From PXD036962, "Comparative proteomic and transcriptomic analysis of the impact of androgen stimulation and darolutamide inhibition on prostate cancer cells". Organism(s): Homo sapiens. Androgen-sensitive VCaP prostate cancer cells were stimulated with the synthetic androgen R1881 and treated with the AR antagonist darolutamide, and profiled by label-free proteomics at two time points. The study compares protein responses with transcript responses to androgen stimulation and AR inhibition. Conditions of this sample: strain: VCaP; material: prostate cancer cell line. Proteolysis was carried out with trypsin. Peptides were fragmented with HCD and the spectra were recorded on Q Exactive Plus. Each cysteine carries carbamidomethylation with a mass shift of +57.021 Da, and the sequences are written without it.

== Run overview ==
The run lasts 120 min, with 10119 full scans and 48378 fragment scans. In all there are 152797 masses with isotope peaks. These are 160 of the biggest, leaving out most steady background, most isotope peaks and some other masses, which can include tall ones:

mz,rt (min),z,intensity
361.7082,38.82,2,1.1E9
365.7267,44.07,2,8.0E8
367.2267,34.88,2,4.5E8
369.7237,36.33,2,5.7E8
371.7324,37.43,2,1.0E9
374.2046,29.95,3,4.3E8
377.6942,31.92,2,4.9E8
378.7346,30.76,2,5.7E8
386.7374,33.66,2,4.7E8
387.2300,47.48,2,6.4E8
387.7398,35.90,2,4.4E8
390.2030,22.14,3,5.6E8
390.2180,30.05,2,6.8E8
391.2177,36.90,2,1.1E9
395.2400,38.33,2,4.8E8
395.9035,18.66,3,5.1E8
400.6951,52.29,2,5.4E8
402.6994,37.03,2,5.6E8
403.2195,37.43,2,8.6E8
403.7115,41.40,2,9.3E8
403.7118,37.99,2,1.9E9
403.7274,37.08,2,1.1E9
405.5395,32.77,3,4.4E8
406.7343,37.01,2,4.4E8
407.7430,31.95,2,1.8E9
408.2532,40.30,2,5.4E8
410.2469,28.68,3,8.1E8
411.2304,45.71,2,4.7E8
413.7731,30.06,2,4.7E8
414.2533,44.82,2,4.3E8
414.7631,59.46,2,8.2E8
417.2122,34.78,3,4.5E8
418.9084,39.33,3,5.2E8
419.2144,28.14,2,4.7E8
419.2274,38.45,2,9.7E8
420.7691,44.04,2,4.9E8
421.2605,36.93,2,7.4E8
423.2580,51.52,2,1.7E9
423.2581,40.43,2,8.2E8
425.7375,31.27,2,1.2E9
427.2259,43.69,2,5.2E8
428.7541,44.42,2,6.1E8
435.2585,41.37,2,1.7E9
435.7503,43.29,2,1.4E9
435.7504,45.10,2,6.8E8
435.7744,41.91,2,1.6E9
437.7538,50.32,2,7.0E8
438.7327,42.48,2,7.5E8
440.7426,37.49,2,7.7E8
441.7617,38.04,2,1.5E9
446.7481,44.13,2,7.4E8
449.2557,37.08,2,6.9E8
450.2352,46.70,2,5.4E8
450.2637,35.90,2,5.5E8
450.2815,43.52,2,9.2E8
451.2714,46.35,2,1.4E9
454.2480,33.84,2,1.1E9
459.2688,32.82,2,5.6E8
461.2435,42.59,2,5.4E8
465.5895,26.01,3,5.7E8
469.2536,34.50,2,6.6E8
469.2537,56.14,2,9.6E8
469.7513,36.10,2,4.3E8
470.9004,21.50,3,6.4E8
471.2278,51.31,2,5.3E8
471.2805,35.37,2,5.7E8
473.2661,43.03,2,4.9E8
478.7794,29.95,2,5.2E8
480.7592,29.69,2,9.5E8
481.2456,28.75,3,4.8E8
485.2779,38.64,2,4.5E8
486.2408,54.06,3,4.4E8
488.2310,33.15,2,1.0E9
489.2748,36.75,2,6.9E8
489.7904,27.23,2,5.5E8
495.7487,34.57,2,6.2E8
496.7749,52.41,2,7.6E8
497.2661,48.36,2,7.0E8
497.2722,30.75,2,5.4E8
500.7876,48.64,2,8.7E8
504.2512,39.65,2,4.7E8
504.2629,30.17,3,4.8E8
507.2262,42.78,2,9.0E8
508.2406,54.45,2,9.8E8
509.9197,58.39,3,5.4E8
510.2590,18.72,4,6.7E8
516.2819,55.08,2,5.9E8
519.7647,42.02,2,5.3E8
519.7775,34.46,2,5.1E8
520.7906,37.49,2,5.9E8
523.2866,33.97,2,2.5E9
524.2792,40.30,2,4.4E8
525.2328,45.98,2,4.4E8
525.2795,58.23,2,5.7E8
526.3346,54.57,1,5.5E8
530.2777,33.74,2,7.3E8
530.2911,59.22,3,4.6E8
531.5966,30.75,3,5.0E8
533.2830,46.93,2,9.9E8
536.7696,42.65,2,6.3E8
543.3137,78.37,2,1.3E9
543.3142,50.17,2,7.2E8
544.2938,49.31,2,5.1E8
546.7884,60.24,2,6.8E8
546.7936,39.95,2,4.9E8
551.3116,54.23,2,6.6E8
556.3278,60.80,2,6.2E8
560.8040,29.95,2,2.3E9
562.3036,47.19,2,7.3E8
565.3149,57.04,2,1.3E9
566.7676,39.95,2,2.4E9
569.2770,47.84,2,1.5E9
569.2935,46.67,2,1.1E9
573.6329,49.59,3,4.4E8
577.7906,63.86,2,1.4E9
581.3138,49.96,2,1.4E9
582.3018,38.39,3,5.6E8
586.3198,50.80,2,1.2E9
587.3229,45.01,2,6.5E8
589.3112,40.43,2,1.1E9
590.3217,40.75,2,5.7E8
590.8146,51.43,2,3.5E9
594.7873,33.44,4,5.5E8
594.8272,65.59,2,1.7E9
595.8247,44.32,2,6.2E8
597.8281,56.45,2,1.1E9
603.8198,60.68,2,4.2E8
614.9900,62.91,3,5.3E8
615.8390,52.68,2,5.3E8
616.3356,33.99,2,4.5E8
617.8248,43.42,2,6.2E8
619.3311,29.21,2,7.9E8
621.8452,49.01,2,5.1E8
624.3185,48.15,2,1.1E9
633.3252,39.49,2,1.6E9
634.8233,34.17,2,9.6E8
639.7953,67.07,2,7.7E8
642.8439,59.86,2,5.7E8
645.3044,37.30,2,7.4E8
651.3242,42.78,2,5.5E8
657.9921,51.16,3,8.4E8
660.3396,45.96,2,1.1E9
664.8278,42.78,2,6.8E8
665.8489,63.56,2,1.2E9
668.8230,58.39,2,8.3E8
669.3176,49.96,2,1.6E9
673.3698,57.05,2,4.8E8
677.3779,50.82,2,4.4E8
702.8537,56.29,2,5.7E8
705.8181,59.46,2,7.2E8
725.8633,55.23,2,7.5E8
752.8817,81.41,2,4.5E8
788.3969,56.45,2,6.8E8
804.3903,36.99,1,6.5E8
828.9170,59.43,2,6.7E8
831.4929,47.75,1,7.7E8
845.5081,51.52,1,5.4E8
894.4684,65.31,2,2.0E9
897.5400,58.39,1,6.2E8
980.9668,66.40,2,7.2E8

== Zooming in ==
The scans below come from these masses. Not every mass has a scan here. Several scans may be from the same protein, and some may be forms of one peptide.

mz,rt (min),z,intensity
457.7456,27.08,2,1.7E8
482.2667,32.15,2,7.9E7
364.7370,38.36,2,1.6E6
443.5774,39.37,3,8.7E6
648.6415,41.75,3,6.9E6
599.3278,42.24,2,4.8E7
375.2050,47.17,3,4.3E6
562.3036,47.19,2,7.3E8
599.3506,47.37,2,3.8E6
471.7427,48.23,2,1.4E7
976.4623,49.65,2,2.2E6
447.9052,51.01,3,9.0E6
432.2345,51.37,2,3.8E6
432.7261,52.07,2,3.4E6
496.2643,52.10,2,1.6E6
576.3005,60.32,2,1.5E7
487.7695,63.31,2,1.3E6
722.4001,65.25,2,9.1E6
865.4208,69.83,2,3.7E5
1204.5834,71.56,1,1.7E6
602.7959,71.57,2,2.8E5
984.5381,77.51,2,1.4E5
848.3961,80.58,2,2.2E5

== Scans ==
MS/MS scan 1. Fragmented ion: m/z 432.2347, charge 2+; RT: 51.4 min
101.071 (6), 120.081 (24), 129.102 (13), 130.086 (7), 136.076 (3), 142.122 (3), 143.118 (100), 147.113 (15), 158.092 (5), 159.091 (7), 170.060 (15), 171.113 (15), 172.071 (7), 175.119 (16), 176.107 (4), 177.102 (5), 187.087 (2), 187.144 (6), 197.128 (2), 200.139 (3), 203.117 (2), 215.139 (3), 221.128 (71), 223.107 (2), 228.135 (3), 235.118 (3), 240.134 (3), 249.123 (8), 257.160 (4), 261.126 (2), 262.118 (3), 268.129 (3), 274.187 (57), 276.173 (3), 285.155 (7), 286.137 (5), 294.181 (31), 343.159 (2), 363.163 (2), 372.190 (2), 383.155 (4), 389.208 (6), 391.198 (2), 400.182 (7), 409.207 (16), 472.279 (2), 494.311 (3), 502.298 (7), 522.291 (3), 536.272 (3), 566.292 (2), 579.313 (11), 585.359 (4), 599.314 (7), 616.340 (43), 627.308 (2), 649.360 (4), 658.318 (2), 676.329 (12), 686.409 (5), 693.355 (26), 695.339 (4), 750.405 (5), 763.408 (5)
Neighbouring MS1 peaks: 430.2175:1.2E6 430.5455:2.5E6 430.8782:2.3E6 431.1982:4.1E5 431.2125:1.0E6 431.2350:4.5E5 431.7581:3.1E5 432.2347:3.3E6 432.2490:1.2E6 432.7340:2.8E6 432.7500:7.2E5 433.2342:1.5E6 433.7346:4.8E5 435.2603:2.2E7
Labelled peaks: 143.118: a2, 294.181: y2, 693.355: y6, 120.081: imm(F), 409.207: y3, 171.113: b2, 147.113: y1, 129.102: y1-H2O, 676.329: y6-NH3, 579.313: y5, 172.071: internal NG, 285.155: b3, 400.182: internal NGID, 130.086: y1-NH3, 286.137: internal GID, 257.160: a3, 268.129: b3-NH3, 200.139: internal IN-CO, 522.291: y4, 228.135: internal IN, 391.198: y3-H2O
Plausible peptides:
- GINGIDFK [0.99]
From: Ceramide transfer protein (CERT1, Q9Y5P4)

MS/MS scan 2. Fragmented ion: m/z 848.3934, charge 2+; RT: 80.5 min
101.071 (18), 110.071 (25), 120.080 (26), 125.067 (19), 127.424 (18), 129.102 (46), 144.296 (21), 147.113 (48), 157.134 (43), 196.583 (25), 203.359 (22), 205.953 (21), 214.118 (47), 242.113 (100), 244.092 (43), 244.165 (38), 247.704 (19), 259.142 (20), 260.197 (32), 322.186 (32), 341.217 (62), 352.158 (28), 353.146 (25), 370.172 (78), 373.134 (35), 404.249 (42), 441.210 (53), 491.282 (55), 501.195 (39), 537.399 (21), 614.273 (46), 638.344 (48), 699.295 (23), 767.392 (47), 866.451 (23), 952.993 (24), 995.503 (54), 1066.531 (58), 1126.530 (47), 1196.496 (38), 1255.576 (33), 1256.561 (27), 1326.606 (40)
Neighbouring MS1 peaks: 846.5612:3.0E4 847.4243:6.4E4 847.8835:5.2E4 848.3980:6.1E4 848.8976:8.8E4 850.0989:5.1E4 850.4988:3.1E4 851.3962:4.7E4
Labelled peaks: 242.113: b2, 370.172: b3, 491.282: y5, 441.210: b4, 147.113: y1, 638.344: y6, 214.118: a2, 1126.530: y10, 767.392: y7, 129.102: y1-H2O, 404.249: y4, 1326.606: y12, 1255.576: y11, 260.197: y2, 352.158: b3-H2O, 120.080: imm(F), 353.146: b3-NH3, 699.295: b6, 866.451: y8, 101.071: imm(Q)
Plausible peptides:
- (fo)-NVQAEEMVEFSSGLK [0.80]
From: ATP synthase F(1) complex subunit alpha, mitochondrial (ATP5F1A, P25705), if the peptide is right

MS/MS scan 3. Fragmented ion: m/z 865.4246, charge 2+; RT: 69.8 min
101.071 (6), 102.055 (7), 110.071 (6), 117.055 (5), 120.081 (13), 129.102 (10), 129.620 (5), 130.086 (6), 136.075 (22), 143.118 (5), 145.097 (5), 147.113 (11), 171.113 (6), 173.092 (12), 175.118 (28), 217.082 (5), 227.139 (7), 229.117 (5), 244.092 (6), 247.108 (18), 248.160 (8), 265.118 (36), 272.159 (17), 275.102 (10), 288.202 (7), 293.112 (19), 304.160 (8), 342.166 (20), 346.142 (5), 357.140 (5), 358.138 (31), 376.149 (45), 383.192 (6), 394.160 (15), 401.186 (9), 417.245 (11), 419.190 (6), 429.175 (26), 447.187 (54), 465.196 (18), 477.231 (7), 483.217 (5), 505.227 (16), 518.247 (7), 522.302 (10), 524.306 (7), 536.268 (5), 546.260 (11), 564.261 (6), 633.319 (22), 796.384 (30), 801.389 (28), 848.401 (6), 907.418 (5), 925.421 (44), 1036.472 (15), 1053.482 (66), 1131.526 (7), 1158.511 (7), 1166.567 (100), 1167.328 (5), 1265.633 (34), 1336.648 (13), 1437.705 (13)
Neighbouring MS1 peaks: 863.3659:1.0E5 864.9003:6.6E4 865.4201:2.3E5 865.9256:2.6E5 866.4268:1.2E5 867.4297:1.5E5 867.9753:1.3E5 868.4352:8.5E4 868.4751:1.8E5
Labelled peaks: 1166.567: y9, 1053.482: y8, 447.187: b4-H2O, 376.149: b3-H2O, 925.421: y7, 265.118: a2, 1265.633: y10, 796.384: y6, 175.118: y1, 633.319: y5, 136.075: imm(Y), 293.112: b2, 465.196: b4, 272.159: internal TAV, 394.160: b3, 173.092: internal TA, 417.245: y3, 275.102: b2-H2O, 304.160: y2, 102.055: a1, 171.113: internal AV, 101.071: imm(Q), 564.261: b5, 907.418: y7-H2O, 536.268: a5, 143.118: internal AV-CO, 217.082: internal SE, 145.097: internal TA-CO
Plausible peptides:
- EYTAVLQEYSELER [0.90]
From: Cerebellar degeneration-related protein 2-like (CDR2L, Q86X02)

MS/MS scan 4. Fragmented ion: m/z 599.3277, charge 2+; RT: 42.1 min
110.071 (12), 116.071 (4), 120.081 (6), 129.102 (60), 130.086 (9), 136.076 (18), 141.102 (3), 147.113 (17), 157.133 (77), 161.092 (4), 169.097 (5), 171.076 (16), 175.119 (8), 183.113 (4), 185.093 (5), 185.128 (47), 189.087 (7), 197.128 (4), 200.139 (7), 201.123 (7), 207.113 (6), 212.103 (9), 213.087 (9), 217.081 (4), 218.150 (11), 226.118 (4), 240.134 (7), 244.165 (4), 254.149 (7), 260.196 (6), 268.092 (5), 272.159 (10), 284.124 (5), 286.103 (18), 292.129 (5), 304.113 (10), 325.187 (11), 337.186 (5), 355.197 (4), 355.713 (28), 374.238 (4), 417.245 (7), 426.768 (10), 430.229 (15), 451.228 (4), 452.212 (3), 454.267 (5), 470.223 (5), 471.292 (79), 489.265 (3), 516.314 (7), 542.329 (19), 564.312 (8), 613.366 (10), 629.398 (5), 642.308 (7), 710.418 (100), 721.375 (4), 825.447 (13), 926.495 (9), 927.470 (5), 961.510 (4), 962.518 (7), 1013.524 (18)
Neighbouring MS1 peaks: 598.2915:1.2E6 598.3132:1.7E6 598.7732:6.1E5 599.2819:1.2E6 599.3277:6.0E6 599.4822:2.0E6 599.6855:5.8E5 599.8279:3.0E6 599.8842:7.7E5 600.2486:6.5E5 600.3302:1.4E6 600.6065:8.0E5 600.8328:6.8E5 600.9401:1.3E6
Labelled peaks: 710.418: y7, 471.292: y4, 157.133: a2, 129.102: y1-H2O, 185.128: b2, 355.713: y7++, 542.329: y5, 1013.524: y10, 286.103: internal STD-H2O, 147.113: y1, 171.076: internal ST-H2O, 825.447: y8, 325.187: internal PNL, 613.366: y6, 304.113: internal STD, 272.159: b3, 212.103: internal PN, 213.087: internal DP, 130.086: y1-NH3, 926.495: y9, 564.312: internal PAAPNL, 240.134: internal PAA, 254.149: b3-H2O, 201.123: internal LS, 189.087: internal ST, 260.196: y2, 454.267: y4-NH3, 470.223: b5-H2O, 284.124: internal DPA, 337.186: internal PAAP, 185.093: internal DP-CO, 169.097: internal PA, 355.197: b4-H2O, 161.092: internal ST-CO, 217.081: internal TD, 451.228: internal PAAPN, 183.113: internal LS-H2O, 244.165: a3, 374.238: y3, 141.102: internal PA-CO
Plausible peptides:
- ALSTDPAAPNLK [0.99]
From: Talin-1 (TLN1, Q9Y490)

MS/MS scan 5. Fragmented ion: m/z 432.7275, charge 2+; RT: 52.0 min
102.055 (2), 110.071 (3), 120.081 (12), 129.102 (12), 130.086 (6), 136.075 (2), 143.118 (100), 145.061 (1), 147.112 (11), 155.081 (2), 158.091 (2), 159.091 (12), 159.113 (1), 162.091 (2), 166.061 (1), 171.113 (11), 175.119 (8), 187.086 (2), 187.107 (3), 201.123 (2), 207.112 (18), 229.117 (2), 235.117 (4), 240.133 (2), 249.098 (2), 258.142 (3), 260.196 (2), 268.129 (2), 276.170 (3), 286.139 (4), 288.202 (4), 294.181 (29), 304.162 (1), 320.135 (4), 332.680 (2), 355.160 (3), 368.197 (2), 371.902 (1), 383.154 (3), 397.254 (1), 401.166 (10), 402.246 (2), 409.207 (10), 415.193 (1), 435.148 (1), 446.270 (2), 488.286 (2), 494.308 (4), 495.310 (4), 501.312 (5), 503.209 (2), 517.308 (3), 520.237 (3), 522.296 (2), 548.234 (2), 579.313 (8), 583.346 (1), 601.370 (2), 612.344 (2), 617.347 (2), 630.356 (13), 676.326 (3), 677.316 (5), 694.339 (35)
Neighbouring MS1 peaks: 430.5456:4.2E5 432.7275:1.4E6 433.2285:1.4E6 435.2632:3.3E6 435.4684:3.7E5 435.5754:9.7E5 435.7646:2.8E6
Against scan 1, the neutral mass is about 0.99 Da heavier. The peaks in common include that scan's b2, y1, y2, y3, y4 and y5. Shifted by that mass: scan 1's b3 to 286.139, y6 to 694.339.
Labelled peaks: 143.118: a2, 694.339: y6, 294.181: y2, 120.081: imm(F), 129.102: y1-H2O, 171.113: b2, 147.112: y1, 409.207: y3, 401.166: internal N(deam)GID, 579.313: y5, 130.086: y1-NH3, 677.316: y6-NH3, 286.139: b3, 276.170: y2-H2O, 676.326: y6-H2O, 258.142: a3, 522.296: y4, 229.117: internal IN(deam), 201.123: internal IN(deam)-CO, 268.129: b3-H2O
Plausible peptides:
- GIN(deam)GIDFK [0.99]
From: Ceramide transfer protein (CERT1, Q9Y5P4)

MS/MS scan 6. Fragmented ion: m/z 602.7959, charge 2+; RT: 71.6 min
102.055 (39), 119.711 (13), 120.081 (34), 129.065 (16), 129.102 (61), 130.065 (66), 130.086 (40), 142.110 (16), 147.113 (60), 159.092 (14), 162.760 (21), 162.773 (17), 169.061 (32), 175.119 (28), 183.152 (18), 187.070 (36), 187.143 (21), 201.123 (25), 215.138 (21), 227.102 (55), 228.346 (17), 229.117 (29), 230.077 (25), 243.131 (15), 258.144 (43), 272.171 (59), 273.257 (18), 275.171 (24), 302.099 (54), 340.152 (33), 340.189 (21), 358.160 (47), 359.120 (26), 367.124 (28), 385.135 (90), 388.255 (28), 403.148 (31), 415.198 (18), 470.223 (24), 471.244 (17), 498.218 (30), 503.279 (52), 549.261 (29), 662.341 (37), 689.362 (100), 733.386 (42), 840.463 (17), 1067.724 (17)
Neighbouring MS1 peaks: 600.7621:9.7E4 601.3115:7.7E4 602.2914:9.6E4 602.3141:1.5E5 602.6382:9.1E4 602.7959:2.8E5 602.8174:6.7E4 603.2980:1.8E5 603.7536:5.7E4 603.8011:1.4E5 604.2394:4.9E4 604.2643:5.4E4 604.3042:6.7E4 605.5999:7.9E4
Labelled peaks: 689.362: y5, 385.135: b4-H2O, 129.102: y1-H2O, 147.113: y1, 302.099: b3, 503.279: y4, 258.144: y2-NH3, 130.086: y1-NH3, 187.070: b2, 169.061: b2-H2O, 403.148: b4, 498.218: b5-H2O, 388.255: y3, 275.171: y2, 415.198: internal LWD, 159.092: imm(W)
Plausible peptides:
- (fo)-SADTLWDIQK [0.90]
From: L-lactate dehydrogenase B chain (LDHB, P07195)

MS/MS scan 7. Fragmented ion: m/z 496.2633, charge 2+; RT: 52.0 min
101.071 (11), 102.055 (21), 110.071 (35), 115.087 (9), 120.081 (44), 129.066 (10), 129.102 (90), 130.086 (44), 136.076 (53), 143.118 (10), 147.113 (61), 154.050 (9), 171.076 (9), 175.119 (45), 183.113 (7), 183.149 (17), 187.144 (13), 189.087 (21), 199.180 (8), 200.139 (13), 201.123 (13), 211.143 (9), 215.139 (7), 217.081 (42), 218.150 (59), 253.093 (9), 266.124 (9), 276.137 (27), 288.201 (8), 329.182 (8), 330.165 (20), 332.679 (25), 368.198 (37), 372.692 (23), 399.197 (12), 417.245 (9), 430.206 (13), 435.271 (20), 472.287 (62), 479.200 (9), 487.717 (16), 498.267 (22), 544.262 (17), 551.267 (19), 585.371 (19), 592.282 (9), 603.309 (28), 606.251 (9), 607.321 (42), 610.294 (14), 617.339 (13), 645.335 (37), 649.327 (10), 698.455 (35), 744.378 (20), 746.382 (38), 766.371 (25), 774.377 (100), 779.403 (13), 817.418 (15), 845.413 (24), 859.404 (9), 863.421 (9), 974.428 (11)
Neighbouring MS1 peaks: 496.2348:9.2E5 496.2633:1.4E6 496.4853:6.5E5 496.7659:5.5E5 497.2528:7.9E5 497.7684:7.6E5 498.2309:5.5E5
Labelled peaks: 774.377: b6, 129.102: y1-H2O, 147.113: y1, 218.150: y2, 130.086: y1-NH3, 120.081: imm(F), 746.382: a6, 645.335: b5, 845.413: b7, 498.267: b4, 102.055: imm(E), 330.165: y3-NH3, 817.418: a7, 200.139: y2-H2O, 201.123: y2-NH3, 617.339: a5, 399.197: b3, 329.182: y3-H2O
Plausible peptides:
- (fo)-VRDVFEAK [0.70]
From: Inosine-5'-monophosphate dehydrogenase 2 (IMPDH2, P12268), if the peptide is right

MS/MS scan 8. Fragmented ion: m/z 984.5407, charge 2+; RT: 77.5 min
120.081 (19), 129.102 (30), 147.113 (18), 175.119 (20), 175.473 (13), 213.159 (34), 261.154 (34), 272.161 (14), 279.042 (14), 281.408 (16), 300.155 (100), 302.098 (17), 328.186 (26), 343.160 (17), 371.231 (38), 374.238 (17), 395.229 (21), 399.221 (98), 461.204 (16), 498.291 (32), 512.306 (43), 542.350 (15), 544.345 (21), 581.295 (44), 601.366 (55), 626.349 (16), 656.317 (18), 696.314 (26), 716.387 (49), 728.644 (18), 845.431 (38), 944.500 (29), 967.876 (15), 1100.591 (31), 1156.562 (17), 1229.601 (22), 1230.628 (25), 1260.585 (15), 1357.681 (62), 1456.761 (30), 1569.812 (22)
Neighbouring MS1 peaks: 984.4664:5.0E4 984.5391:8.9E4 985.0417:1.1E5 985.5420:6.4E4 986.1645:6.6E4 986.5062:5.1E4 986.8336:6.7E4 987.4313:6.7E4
Labelled peaks: 300.155: b3, 399.221: b4, 1357.681: y14, 601.366: y6, 716.387: y7, 512.306: b5, 845.431: y8, 213.159: internal LV, 261.154: y2, 1100.591: y11, 1456.761: y15, 129.102: y1-H2O, 944.500: y9, 328.186: internal DLV, 544.345: y5, 147.113: y1, 302.098: internal EN(deam)G, 374.238: y3, 343.160: internal N(deam)GGI, 272.161: a3
Plausible peptides:
- ADLVIVGAEGVVEN(deam)GGIINK [0.99]
From: Translation initiation factor eIF2B subunit alpha (EIF2B1, Q14232)

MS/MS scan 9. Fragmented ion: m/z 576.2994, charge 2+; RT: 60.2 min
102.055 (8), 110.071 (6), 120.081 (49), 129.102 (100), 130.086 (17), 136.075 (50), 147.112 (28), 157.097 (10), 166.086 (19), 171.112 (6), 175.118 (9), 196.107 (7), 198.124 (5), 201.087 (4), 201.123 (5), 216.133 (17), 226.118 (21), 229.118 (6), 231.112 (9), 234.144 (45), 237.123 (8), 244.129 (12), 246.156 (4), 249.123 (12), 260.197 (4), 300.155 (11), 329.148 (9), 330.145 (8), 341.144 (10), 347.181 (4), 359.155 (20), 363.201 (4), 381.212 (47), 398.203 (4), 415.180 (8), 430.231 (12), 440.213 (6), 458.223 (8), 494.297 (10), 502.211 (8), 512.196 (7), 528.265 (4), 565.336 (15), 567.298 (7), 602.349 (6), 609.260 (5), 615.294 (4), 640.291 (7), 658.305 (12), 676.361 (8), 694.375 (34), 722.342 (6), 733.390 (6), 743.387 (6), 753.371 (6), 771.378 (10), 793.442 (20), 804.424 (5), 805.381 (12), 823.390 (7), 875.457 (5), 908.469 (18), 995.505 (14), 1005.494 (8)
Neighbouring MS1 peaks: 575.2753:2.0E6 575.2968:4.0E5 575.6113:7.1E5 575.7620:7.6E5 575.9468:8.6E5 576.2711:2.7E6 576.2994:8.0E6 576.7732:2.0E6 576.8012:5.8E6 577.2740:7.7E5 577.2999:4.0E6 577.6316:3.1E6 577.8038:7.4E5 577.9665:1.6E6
Labelled peaks: 129.102: a1, 120.081: imm(F), 381.212: y3, 234.144: y2, 694.375: y6, 147.112: y1, 226.118: b2-H2O, 793.442: y7, 359.155: b3, 908.469: y8, 130.086: y1-NH3, 216.133: a2, 565.336: y5, 995.505: y9, 244.129: b2, 658.305: b6, 430.231: a4, 300.155: internal VEA, 494.297: y4, 341.144: b3-H2O, 157.097: b1, 415.180: internal DVEA, 1005.494: b9, 102.055: imm(E), 458.223: b4, 676.361: y6-H2O, 567.298: precursor-H2O++, 640.291: b6-H2O, 440.213: b4-H2O, 229.118: internal VE, 753.371: b7-H2O, 201.123: internal VE-CO, 363.201: y3-H2O, 201.087: internal EA
Plausible peptides:
- (fo)-KSDVEAIFSK [0.90]
From: Heterogeneous nuclear ribonucleoproteins C1/C2 (HNRNPC, P07910) (or a close relative)

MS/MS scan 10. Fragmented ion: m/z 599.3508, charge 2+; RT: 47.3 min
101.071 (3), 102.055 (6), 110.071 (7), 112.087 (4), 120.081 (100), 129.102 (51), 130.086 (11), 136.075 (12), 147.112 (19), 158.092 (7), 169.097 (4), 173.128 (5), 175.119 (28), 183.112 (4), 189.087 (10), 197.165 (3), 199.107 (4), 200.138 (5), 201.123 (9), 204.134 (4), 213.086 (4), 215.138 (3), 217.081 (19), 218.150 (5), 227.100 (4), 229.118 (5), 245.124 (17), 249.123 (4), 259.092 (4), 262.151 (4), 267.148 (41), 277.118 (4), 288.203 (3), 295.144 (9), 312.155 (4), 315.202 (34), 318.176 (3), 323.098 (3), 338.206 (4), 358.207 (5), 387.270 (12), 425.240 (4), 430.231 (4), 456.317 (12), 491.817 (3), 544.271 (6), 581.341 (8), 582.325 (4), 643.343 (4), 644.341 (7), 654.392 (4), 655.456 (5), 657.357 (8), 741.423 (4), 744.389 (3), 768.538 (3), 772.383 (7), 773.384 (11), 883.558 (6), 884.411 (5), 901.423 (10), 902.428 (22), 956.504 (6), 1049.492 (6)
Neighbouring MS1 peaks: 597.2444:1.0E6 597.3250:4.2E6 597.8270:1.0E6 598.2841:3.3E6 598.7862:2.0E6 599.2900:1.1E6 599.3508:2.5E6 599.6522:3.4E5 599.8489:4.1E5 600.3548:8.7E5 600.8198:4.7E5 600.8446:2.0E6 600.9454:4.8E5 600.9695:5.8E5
Labelled peaks: 129.102: y1-H2O, 147.112: y1, 130.086: y1-NH3, 657.357: y6, 956.504: y9, 102.055: imm(E), 204.134: y2, 318.176: y3
Plausible peptides:
- KLGELPEINGK [0.90]
From: Alpha-globin transcription factor CP2 (TFCP2, Q12800)

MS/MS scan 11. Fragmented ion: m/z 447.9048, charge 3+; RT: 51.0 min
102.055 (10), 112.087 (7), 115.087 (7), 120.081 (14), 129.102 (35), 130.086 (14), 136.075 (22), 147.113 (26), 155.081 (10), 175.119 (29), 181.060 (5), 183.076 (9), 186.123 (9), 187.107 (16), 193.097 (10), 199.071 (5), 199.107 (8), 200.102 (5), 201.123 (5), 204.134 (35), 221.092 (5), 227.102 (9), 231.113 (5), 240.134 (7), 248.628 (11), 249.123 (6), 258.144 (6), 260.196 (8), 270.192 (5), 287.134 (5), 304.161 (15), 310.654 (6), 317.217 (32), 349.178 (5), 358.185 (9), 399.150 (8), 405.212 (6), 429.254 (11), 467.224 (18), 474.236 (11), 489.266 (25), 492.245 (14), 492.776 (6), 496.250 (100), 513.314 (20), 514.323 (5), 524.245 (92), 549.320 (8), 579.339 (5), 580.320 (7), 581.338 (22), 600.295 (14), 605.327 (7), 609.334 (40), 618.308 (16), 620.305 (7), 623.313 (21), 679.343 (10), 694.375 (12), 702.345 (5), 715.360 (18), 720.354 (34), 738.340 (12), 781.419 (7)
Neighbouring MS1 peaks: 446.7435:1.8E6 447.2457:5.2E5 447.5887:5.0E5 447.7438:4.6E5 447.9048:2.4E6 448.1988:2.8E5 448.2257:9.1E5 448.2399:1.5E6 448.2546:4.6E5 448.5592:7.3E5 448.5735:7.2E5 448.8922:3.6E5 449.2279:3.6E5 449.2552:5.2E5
Labelled peaks: 496.250: b4-H2O, 609.334: b5-H2O, 129.102: y1-H2O, 204.134: y2, 317.217: y3, 147.113: y1, 489.266: y5, 715.360: y7, 618.308: y6, 187.107: y2-NH3, 130.086: y1-NH3, 600.295: y6-H2O, 248.628: b4-H2O++, 102.055: a1, 358.185: y7++, 186.123: y2-H2O, 399.150: internal PEGD, 549.320: y10++, 112.087: imm(R-NH3), 249.123: b4-NH3++, 492.776: y9++, 349.178: y7-H2O++
Plausible peptides:
- EDLRLPEGDLGK [0.99]
From: Eukaryotic translation initiation factor 5A-1 (EIF5A, P63241) (or a close relative)
Another precursor seems to contribute: KEFSIDVGYER [z=3] - 175.119: y1, 258.144: b2, 304.161: y2, 405.212: b3, 467.224: y3, 492.245: b4, 524.245: y4, 605.327: b5, 623.313: y5, 720.354: b6, 738.340: y6

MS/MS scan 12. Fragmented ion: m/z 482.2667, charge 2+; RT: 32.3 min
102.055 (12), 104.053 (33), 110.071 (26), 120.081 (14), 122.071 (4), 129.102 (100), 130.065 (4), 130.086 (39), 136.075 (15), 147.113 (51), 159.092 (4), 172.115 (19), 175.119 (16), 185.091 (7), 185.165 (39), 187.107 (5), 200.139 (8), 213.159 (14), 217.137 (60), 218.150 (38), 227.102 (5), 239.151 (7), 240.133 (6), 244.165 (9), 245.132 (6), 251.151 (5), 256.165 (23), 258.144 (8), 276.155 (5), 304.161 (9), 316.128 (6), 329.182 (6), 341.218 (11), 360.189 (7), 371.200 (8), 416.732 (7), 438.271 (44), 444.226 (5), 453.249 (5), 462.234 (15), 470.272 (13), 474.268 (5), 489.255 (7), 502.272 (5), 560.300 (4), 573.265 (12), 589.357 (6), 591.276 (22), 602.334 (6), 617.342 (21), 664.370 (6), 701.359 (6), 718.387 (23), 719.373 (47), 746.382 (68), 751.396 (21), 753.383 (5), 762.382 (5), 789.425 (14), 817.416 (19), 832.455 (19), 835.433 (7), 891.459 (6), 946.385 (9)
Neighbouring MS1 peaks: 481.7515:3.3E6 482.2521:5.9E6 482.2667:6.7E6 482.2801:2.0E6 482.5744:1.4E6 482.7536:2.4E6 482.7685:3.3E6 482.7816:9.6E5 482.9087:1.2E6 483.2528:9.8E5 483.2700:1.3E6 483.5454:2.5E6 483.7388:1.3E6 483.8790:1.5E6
Labelled peaks: 129.102: y1-H2O, 746.382: b6, 147.113: y1, 130.086: y1-NH3, 218.150: y2, 718.387: a6, 617.342: b5, 817.416: b7, 789.425: a7, 120.081: imm(F), 470.272: b4, 102.055: imm(E), 371.200: b3, 200.139: y2-H2O, 239.151: b2-NH3, 329.182: y3-H2O, 453.249: b4-NH3
Plausible peptides:
- VRDVFEAK [0.98]
From: Inosine-5'-monophosphate dehydrogenase 2 (IMPDH2, P12268)

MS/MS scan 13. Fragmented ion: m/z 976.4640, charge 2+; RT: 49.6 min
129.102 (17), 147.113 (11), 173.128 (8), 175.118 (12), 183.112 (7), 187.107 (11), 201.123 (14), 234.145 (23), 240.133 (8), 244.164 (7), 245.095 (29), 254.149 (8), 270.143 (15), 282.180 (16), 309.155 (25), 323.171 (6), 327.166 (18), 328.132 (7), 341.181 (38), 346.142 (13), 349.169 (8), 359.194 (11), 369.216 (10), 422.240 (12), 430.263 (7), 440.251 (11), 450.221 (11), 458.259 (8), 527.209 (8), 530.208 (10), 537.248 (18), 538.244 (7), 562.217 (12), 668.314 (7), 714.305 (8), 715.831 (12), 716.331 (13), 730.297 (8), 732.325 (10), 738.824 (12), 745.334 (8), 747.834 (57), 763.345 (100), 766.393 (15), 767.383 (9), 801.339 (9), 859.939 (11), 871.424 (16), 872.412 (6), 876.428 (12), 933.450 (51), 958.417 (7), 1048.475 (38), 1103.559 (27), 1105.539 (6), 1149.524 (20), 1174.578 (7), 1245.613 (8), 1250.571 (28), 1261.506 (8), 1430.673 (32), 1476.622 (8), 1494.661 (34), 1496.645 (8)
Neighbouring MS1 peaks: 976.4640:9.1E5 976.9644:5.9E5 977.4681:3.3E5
Labelled peaks: 763.345: y7, 747.834: y14++, 933.450: y9, 1048.475: y10, 1494.661: y14, 245.095: internal PM(ox), 1250.571: y12, 234.145: y2, 1149.524: y11, 537.248: y5, 129.102: y1-H2O, 282.180: b3-H2O, 201.123: internal SL, 716.331: y14-CH4SO++ 13C, 346.142: internal PM(ox)T, 715.831: y14-CH4SO++, 738.824: y14-H2O++, 562.217: internal PM(ox)TTN(deam), 876.428: y8, 187.107: b2, 450.221: y4, 440.251: b5-H2O, 147.113: y1, 359.194: internal SLSA, 369.216: b4-H2O, 530.208: internal PESTD, 173.128: internal SL-CO, 349.169: y3, 745.334: y7-H2O, 458.259: b5, 328.132: internal PM(ox)T-H2O, 430.263: a5, 183.112: internal SL-H2O
Plausible peptides:
- VSLSAPM(ox)TTN(deam)GLPESTDSK [0.99]
From: Serine/threonine-protein phosphatase 4 regulatory subunit 2 (PPP4R2, Q9NY27)

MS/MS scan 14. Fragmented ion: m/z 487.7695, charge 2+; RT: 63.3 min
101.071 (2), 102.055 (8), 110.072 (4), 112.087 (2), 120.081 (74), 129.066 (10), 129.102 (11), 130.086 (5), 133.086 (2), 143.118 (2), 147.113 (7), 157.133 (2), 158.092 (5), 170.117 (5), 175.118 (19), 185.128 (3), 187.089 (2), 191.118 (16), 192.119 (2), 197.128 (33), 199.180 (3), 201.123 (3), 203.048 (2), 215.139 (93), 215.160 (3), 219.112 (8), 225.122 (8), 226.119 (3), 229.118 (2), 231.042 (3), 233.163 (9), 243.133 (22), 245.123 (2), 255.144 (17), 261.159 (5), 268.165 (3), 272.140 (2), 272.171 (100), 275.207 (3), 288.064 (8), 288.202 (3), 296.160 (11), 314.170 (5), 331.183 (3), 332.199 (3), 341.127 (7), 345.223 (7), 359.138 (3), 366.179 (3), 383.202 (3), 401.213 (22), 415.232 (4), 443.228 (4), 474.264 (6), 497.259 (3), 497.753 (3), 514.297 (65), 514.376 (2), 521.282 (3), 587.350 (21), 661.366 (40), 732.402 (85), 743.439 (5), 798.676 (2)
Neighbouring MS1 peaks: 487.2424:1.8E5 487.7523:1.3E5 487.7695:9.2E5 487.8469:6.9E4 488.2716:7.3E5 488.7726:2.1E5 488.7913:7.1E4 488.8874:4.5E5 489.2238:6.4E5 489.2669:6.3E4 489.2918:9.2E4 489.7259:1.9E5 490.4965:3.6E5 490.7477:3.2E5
Labelled peaks: 272.171: y2, 215.139: a2, 732.402: y6, 120.081: imm(F), 514.297: y4, 661.366: y5, 243.133: b2, 401.213: y3, 175.118: y1, 255.144: y2-NH3, 191.118: internal AF-CO, 296.160: b3-H2O, 233.163: internal FL-CO, 102.055: a1, 219.112: internal AF, 225.122: b2-H2O, 261.159: internal FL, 158.092: y1-NH3, 314.170: b3, 443.228: b4-H2O, 185.128: internal IA, 383.202: y3-H2O, 331.183: y5++, 332.199: internal IAF, 157.133: internal IA-CO, 112.087: imm(R-NH3), 192.119: internal AF-CO 13C
Plausible peptides:
- EIAFLEPR [0.99]
From: Poly(A) RNA polymerase GLD2 (TENT2, Q6PIY7)

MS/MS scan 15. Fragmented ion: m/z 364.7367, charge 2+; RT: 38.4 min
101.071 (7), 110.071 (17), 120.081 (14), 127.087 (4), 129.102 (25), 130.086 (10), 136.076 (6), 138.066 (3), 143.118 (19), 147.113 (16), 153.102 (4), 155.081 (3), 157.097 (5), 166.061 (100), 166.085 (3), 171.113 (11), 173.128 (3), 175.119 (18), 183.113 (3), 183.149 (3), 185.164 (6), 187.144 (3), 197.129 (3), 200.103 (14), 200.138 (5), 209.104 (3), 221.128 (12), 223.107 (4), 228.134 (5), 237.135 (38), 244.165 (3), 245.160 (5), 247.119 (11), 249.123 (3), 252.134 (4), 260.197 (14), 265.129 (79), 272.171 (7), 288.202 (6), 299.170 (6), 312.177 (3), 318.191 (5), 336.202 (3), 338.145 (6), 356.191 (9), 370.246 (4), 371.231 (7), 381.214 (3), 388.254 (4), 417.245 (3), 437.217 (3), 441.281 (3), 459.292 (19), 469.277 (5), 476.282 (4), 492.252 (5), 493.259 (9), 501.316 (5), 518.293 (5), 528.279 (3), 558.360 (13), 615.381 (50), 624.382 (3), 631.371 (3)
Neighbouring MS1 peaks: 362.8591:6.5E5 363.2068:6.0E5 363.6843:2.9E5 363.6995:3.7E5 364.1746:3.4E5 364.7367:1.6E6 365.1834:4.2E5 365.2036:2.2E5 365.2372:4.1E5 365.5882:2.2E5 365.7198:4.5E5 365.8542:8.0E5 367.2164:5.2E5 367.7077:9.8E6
Labelled peaks: 615.381: y6, 129.102: y1-H2O, 143.118: a2, 459.292: y4, 147.113: y1, 260.197: y2, 558.360: y5, 171.113: b2, 130.086: y1-NH3, 356.191: internal GVAQ, 371.231: y3-NH3, 101.071: imm(Q), 299.170: internal VAQ, 228.134: internal GVA, 469.277: b5, 370.246: y3-H2O, 388.254: y3, 153.102: b2-H2O, 441.281: y4-H2O
Plausible peptides:
- LGVAQIK [0.99]
From: HMG domain-containing protein 3 (HMGXB3, Q12766)

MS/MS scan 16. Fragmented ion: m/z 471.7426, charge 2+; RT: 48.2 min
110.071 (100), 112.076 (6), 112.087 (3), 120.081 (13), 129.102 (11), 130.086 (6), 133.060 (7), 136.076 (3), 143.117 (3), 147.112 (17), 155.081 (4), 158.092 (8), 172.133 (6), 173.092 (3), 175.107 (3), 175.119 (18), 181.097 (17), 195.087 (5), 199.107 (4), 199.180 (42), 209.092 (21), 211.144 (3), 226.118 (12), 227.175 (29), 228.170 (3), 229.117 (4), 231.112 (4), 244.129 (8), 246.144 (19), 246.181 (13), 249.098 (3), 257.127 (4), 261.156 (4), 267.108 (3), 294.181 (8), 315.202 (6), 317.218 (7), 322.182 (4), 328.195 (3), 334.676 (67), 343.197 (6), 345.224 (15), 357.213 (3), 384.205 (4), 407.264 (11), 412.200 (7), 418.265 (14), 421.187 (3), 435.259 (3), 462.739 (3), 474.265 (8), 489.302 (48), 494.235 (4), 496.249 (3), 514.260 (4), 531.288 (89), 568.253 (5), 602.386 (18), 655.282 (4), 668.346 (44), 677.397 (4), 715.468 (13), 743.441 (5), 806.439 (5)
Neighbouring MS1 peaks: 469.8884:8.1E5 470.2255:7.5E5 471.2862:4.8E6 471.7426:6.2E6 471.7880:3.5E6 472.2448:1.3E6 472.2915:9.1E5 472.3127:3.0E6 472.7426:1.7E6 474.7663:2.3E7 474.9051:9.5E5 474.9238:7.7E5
Labelled peaks: 110.071: imm(H), 531.288: y5, 334.676: y6++, 668.346: y6, 175.119: y1, 345.224: y3, 120.081: imm(F), 474.265: y4, 158.092: y1-NH3, 412.200: b3, 195.087: internal HG, 257.127: b2-H2O, 655.282: b6, 514.260: y5-NH3, 462.739: precursor-H2O++, 112.087: imm(R-NH3), 328.195: y3-NH3
Plausible peptides:
- (fo)-FVHGEGLR [0.85]
From: Translocator protein (TSPO, P30536)

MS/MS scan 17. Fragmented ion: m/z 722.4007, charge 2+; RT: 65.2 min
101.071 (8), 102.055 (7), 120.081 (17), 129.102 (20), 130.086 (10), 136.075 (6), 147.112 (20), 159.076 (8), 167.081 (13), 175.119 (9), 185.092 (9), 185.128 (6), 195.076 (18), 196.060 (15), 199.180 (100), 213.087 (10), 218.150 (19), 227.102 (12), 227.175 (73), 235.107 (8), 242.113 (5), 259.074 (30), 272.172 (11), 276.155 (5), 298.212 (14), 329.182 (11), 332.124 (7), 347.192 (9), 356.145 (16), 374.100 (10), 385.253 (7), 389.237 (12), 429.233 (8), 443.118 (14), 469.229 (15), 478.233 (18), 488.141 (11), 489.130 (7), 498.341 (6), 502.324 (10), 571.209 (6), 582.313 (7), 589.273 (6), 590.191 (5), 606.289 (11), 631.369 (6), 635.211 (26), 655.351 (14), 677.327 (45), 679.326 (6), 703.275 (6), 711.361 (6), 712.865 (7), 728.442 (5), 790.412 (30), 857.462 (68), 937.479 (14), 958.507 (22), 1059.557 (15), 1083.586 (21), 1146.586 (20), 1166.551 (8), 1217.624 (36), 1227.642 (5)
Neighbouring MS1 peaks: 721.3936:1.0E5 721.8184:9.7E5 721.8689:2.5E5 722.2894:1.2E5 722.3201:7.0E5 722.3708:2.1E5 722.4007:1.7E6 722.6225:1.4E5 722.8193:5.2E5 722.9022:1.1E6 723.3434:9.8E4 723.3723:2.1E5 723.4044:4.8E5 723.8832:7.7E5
Labelled peaks: 199.180: a2, 227.175: b2, 857.462: y7, 1217.624: y11, 958.507: y8, 129.102: y1-H2O, 147.112: y1, 1146.586: y10, 356.145: internal PEE, 469.229: internal PEEI, 1059.557: y9, 298.212: b3, 389.237: y3, 227.102: internal PE, 130.086: y1-NH3, 502.324: y4, 159.076: internal AS, 429.233: y7++, 582.313: internal PEEIL, 102.055: imm(E), 631.369: y5, 185.128: internal LA, 276.155: y2
Plausible peptides:
- LLASTTPEEILEK [0.99]
From: UPF0235 protein C15orf40 (C15orf40, Q8WUR7)
Another precursor seems to contribute: EM(ox)DNFLAQMEAK [z=2] - 218.150: y2, 347.192: y3, 478.233: y4, 606.289: y5, 677.327: y6, 790.412: y7, 937.479: y8, 1166.551: y10

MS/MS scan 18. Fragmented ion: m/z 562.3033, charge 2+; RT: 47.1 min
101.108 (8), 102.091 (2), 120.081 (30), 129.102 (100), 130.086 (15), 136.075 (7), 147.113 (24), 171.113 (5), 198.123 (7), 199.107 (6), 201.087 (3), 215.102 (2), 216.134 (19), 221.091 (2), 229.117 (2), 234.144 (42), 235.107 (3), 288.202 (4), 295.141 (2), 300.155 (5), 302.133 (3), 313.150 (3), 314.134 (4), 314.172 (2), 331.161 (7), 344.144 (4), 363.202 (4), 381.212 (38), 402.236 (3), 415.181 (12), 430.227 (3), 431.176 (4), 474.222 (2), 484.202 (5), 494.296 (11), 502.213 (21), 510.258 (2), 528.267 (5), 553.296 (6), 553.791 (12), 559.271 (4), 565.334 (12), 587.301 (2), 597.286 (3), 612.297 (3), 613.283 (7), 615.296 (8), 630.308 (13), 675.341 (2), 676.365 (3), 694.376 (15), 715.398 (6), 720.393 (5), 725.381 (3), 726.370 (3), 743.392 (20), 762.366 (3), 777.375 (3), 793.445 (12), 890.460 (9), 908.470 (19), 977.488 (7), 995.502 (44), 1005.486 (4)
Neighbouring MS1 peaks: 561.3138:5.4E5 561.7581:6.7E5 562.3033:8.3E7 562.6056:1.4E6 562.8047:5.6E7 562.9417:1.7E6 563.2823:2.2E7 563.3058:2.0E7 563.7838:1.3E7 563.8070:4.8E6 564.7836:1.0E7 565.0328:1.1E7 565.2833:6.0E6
Compared with scan 9, the neutral mass is about 27.99 Da lighter. Recurring here: scan 9's y2, y3, y4, y5, y6, y7, y8 and y9. Shifted by that mass: scan 9's b2 to 216.134, b3 to 331.161, b4 to 430.227, b6 to 630.308, b9 to 977.488.
Labelled peaks: 129.102: y1-H2O, 995.502: y9, 234.144: y2, 381.212: y3, 120.081: imm(F), 147.113: y1, 743.392: b7, 908.470: y8, 216.134: b2, 130.086: y1-NH3, 694.376: y6, 630.308: b6, 553.791: precursor-NH3++, 565.334: y5, 793.445: y7, 415.181: internal DVEA, 494.296: y4, 890.460: b8, 101.108: a1, 331.161: b3, 977.488: b9, 198.123: b2-H2O, 613.283: b6-NH3, 199.107: b2-NH3, 553.296: precursor-H2O++, 715.398: a7, 300.155: internal VEA, 431.176: internal SDVE, 559.271: b5, 314.134: b3-NH3, 363.202: y3-H2O, 344.144: internal DVE, 302.133: internal SDV, 725.381: b7-H2O, 726.370: b7-NH3, 402.236: a4, 430.227: b4, 235.107: internal FS, 313.150: b3-H2O, 612.297: b6-H2O, 201.087: internal EA, 676.365: y6-H2O, 229.117: internal VE, 314.172: internal EAI, 215.102: internal DV
Plausible peptides:
- KSDVEAIFSK [0.99]
From: Heterogeneous nuclear ribonucleoproteins C1/C2 (HNRNPC, P07910) (or a close relative)

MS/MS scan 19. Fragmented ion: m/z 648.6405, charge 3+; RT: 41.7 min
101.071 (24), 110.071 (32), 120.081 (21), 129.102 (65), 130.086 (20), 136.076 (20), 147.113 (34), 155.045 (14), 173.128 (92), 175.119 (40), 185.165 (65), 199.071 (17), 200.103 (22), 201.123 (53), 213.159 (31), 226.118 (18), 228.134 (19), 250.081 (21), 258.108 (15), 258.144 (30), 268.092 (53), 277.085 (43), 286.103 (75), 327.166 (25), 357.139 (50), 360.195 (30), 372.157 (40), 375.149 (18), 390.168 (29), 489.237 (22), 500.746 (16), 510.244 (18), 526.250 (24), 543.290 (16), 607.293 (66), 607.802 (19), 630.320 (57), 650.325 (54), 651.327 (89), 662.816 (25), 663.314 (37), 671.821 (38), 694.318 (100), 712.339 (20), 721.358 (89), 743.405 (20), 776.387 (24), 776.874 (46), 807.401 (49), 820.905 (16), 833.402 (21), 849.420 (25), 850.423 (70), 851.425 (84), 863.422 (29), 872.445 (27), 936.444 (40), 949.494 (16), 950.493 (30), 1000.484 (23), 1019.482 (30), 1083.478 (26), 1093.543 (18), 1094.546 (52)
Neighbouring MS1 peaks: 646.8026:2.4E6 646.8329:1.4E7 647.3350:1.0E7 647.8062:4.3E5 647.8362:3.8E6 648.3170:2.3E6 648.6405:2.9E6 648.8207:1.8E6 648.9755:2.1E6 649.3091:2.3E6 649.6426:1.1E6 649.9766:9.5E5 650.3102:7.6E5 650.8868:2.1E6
Labelled peaks: 721.358: y13++, 286.103: b3-H2O, 607.293: y11++, 129.102: y1-H2O, 357.139: b4-H2O, 776.874: y14-NH3++, 671.821: y12++, 663.314: y5, 147.113: y1, 110.071: imm(H), 258.144: y2-H2O, 863.422: y7, 662.816: y12-H2O++, 101.071: imm(Q), 526.250: y4, 776.387: y6, 1000.484: y8, 136.076: imm(Y), 130.086: y1-NH3, 375.149: b4, 199.071: b2-H2O, 820.905: y15++, 500.746: y8++
Plausible peptides:
- (fo)-TSSAQVEGGVHSLHSYEK [0.90]
From: Inosine-5'-monophosphate dehydrogenase 2 (IMPDH2, P12268)

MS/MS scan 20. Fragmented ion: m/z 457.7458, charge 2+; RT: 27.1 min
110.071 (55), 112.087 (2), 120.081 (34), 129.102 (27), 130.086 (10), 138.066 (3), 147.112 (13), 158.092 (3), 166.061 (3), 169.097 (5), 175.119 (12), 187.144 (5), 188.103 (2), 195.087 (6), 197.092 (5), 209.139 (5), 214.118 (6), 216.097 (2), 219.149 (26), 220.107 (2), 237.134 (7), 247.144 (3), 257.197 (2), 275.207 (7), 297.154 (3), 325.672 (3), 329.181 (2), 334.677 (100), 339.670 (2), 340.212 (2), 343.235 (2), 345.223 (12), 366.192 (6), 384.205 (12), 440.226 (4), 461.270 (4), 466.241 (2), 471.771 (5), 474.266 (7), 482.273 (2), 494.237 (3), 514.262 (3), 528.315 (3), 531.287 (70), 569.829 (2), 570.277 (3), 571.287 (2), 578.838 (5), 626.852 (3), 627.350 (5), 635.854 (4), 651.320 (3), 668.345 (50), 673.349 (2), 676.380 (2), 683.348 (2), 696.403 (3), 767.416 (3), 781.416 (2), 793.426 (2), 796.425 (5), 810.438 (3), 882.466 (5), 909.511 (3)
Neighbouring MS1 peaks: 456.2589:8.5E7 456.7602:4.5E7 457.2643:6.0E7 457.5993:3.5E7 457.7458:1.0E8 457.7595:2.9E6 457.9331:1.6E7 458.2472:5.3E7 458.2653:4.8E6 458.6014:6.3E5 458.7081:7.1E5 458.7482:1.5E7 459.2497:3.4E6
Relative to scan 16, this peptide measures about 27.99 Da lighter. Shared peaks include scan 16's y1, y3, y4, y5, y6 and y6++. Moved by the same mass: scan 16's b3 to 384.205.
Labelled peaks: 334.677: y6++, 531.287: y5, 110.071: imm(H), 668.345: y6, 120.081: imm(F), 219.149: a2, 345.223: y3, 384.205: b3, 175.119: y1, 474.266: y4, 237.134: internal VH, 195.087: internal HG, 366.192: b3-H2O, 209.139: internal VH-CO, 158.092: y1-NH3, 514.262: y5-NH3, 651.320: y6-NH3, 325.672: y6-H2O++, 247.144: b2, 767.416: y7, 112.087: imm(R-NH3)
Plausible peptides:
- FVHGEGLR [0.99]
From: Translocator protein (TSPO, P30536)

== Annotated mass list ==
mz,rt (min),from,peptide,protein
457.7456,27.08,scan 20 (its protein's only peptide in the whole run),FVHGEGLR,TSPO (rests on one peptide)
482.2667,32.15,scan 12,VRDVFEAK,IMPDH2
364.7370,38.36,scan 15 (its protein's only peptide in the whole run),LGVAQIK,HMGXB3 (rests on one peptide)
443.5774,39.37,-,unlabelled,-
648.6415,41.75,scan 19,(fo)-TSSAQVEGGVHSLHSYEK,IMPDH2
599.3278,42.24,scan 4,ALSTDPAAPNLK,TLN1
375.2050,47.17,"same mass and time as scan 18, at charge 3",KSDVEAIFSK,HNRNPC (or a close relative)
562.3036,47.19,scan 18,KSDVEAIFSK,HNRNPC (or a close relative)
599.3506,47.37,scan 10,KLGELPEINGK,TFCP2
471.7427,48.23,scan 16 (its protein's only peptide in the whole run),(fo)-FVHGEGLR,TSPO (rests on one peptide)
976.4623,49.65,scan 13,VSLSAPM(ox)TTN(deam)GLPESTDSK,PPP4R2
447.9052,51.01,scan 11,EDLRLPEGDLGK,EIF5A (or a close relative)
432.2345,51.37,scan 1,GINGIDFK,CERT1
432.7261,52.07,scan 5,GIN(deam)GIDFK,CERT1
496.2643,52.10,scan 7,(fo)-VRDVFEAK (uncertain),"IMPDH2, if the peptide is right"
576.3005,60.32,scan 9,(fo)-KSDVEAIFSK,HNRNPC (or a close relative)
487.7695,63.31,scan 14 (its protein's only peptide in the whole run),EIAFLEPR,TENT2 (rests on one peptide)
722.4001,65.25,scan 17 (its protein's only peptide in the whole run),LLASTTPEEILEK,C15orf40 (rests on one peptide)
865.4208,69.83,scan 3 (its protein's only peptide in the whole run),EYTAVLQEYSELER,CDR2L (rests on one peptide)
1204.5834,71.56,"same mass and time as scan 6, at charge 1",(fo)-SADTLWDIQK,LDHB
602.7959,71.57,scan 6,(fo)-SADTLWDIQK,LDHB
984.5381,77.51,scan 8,ADLVIVGAEGVVEN(deam)GGIINK,EIF2B1
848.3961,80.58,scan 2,(fo)-NVQAEEMVEFSSGLK (uncertain),"ATP5F1A, if the peptide is right"

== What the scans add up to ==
- Scans 12 and 19: 2 peptides of Inosine-5'-monophosphate dehydrogenase 2 (IMPDH2, P12268). These scans cover residues 127-134 and 494-511 of its 514 residues. Scan 7 may belong here too.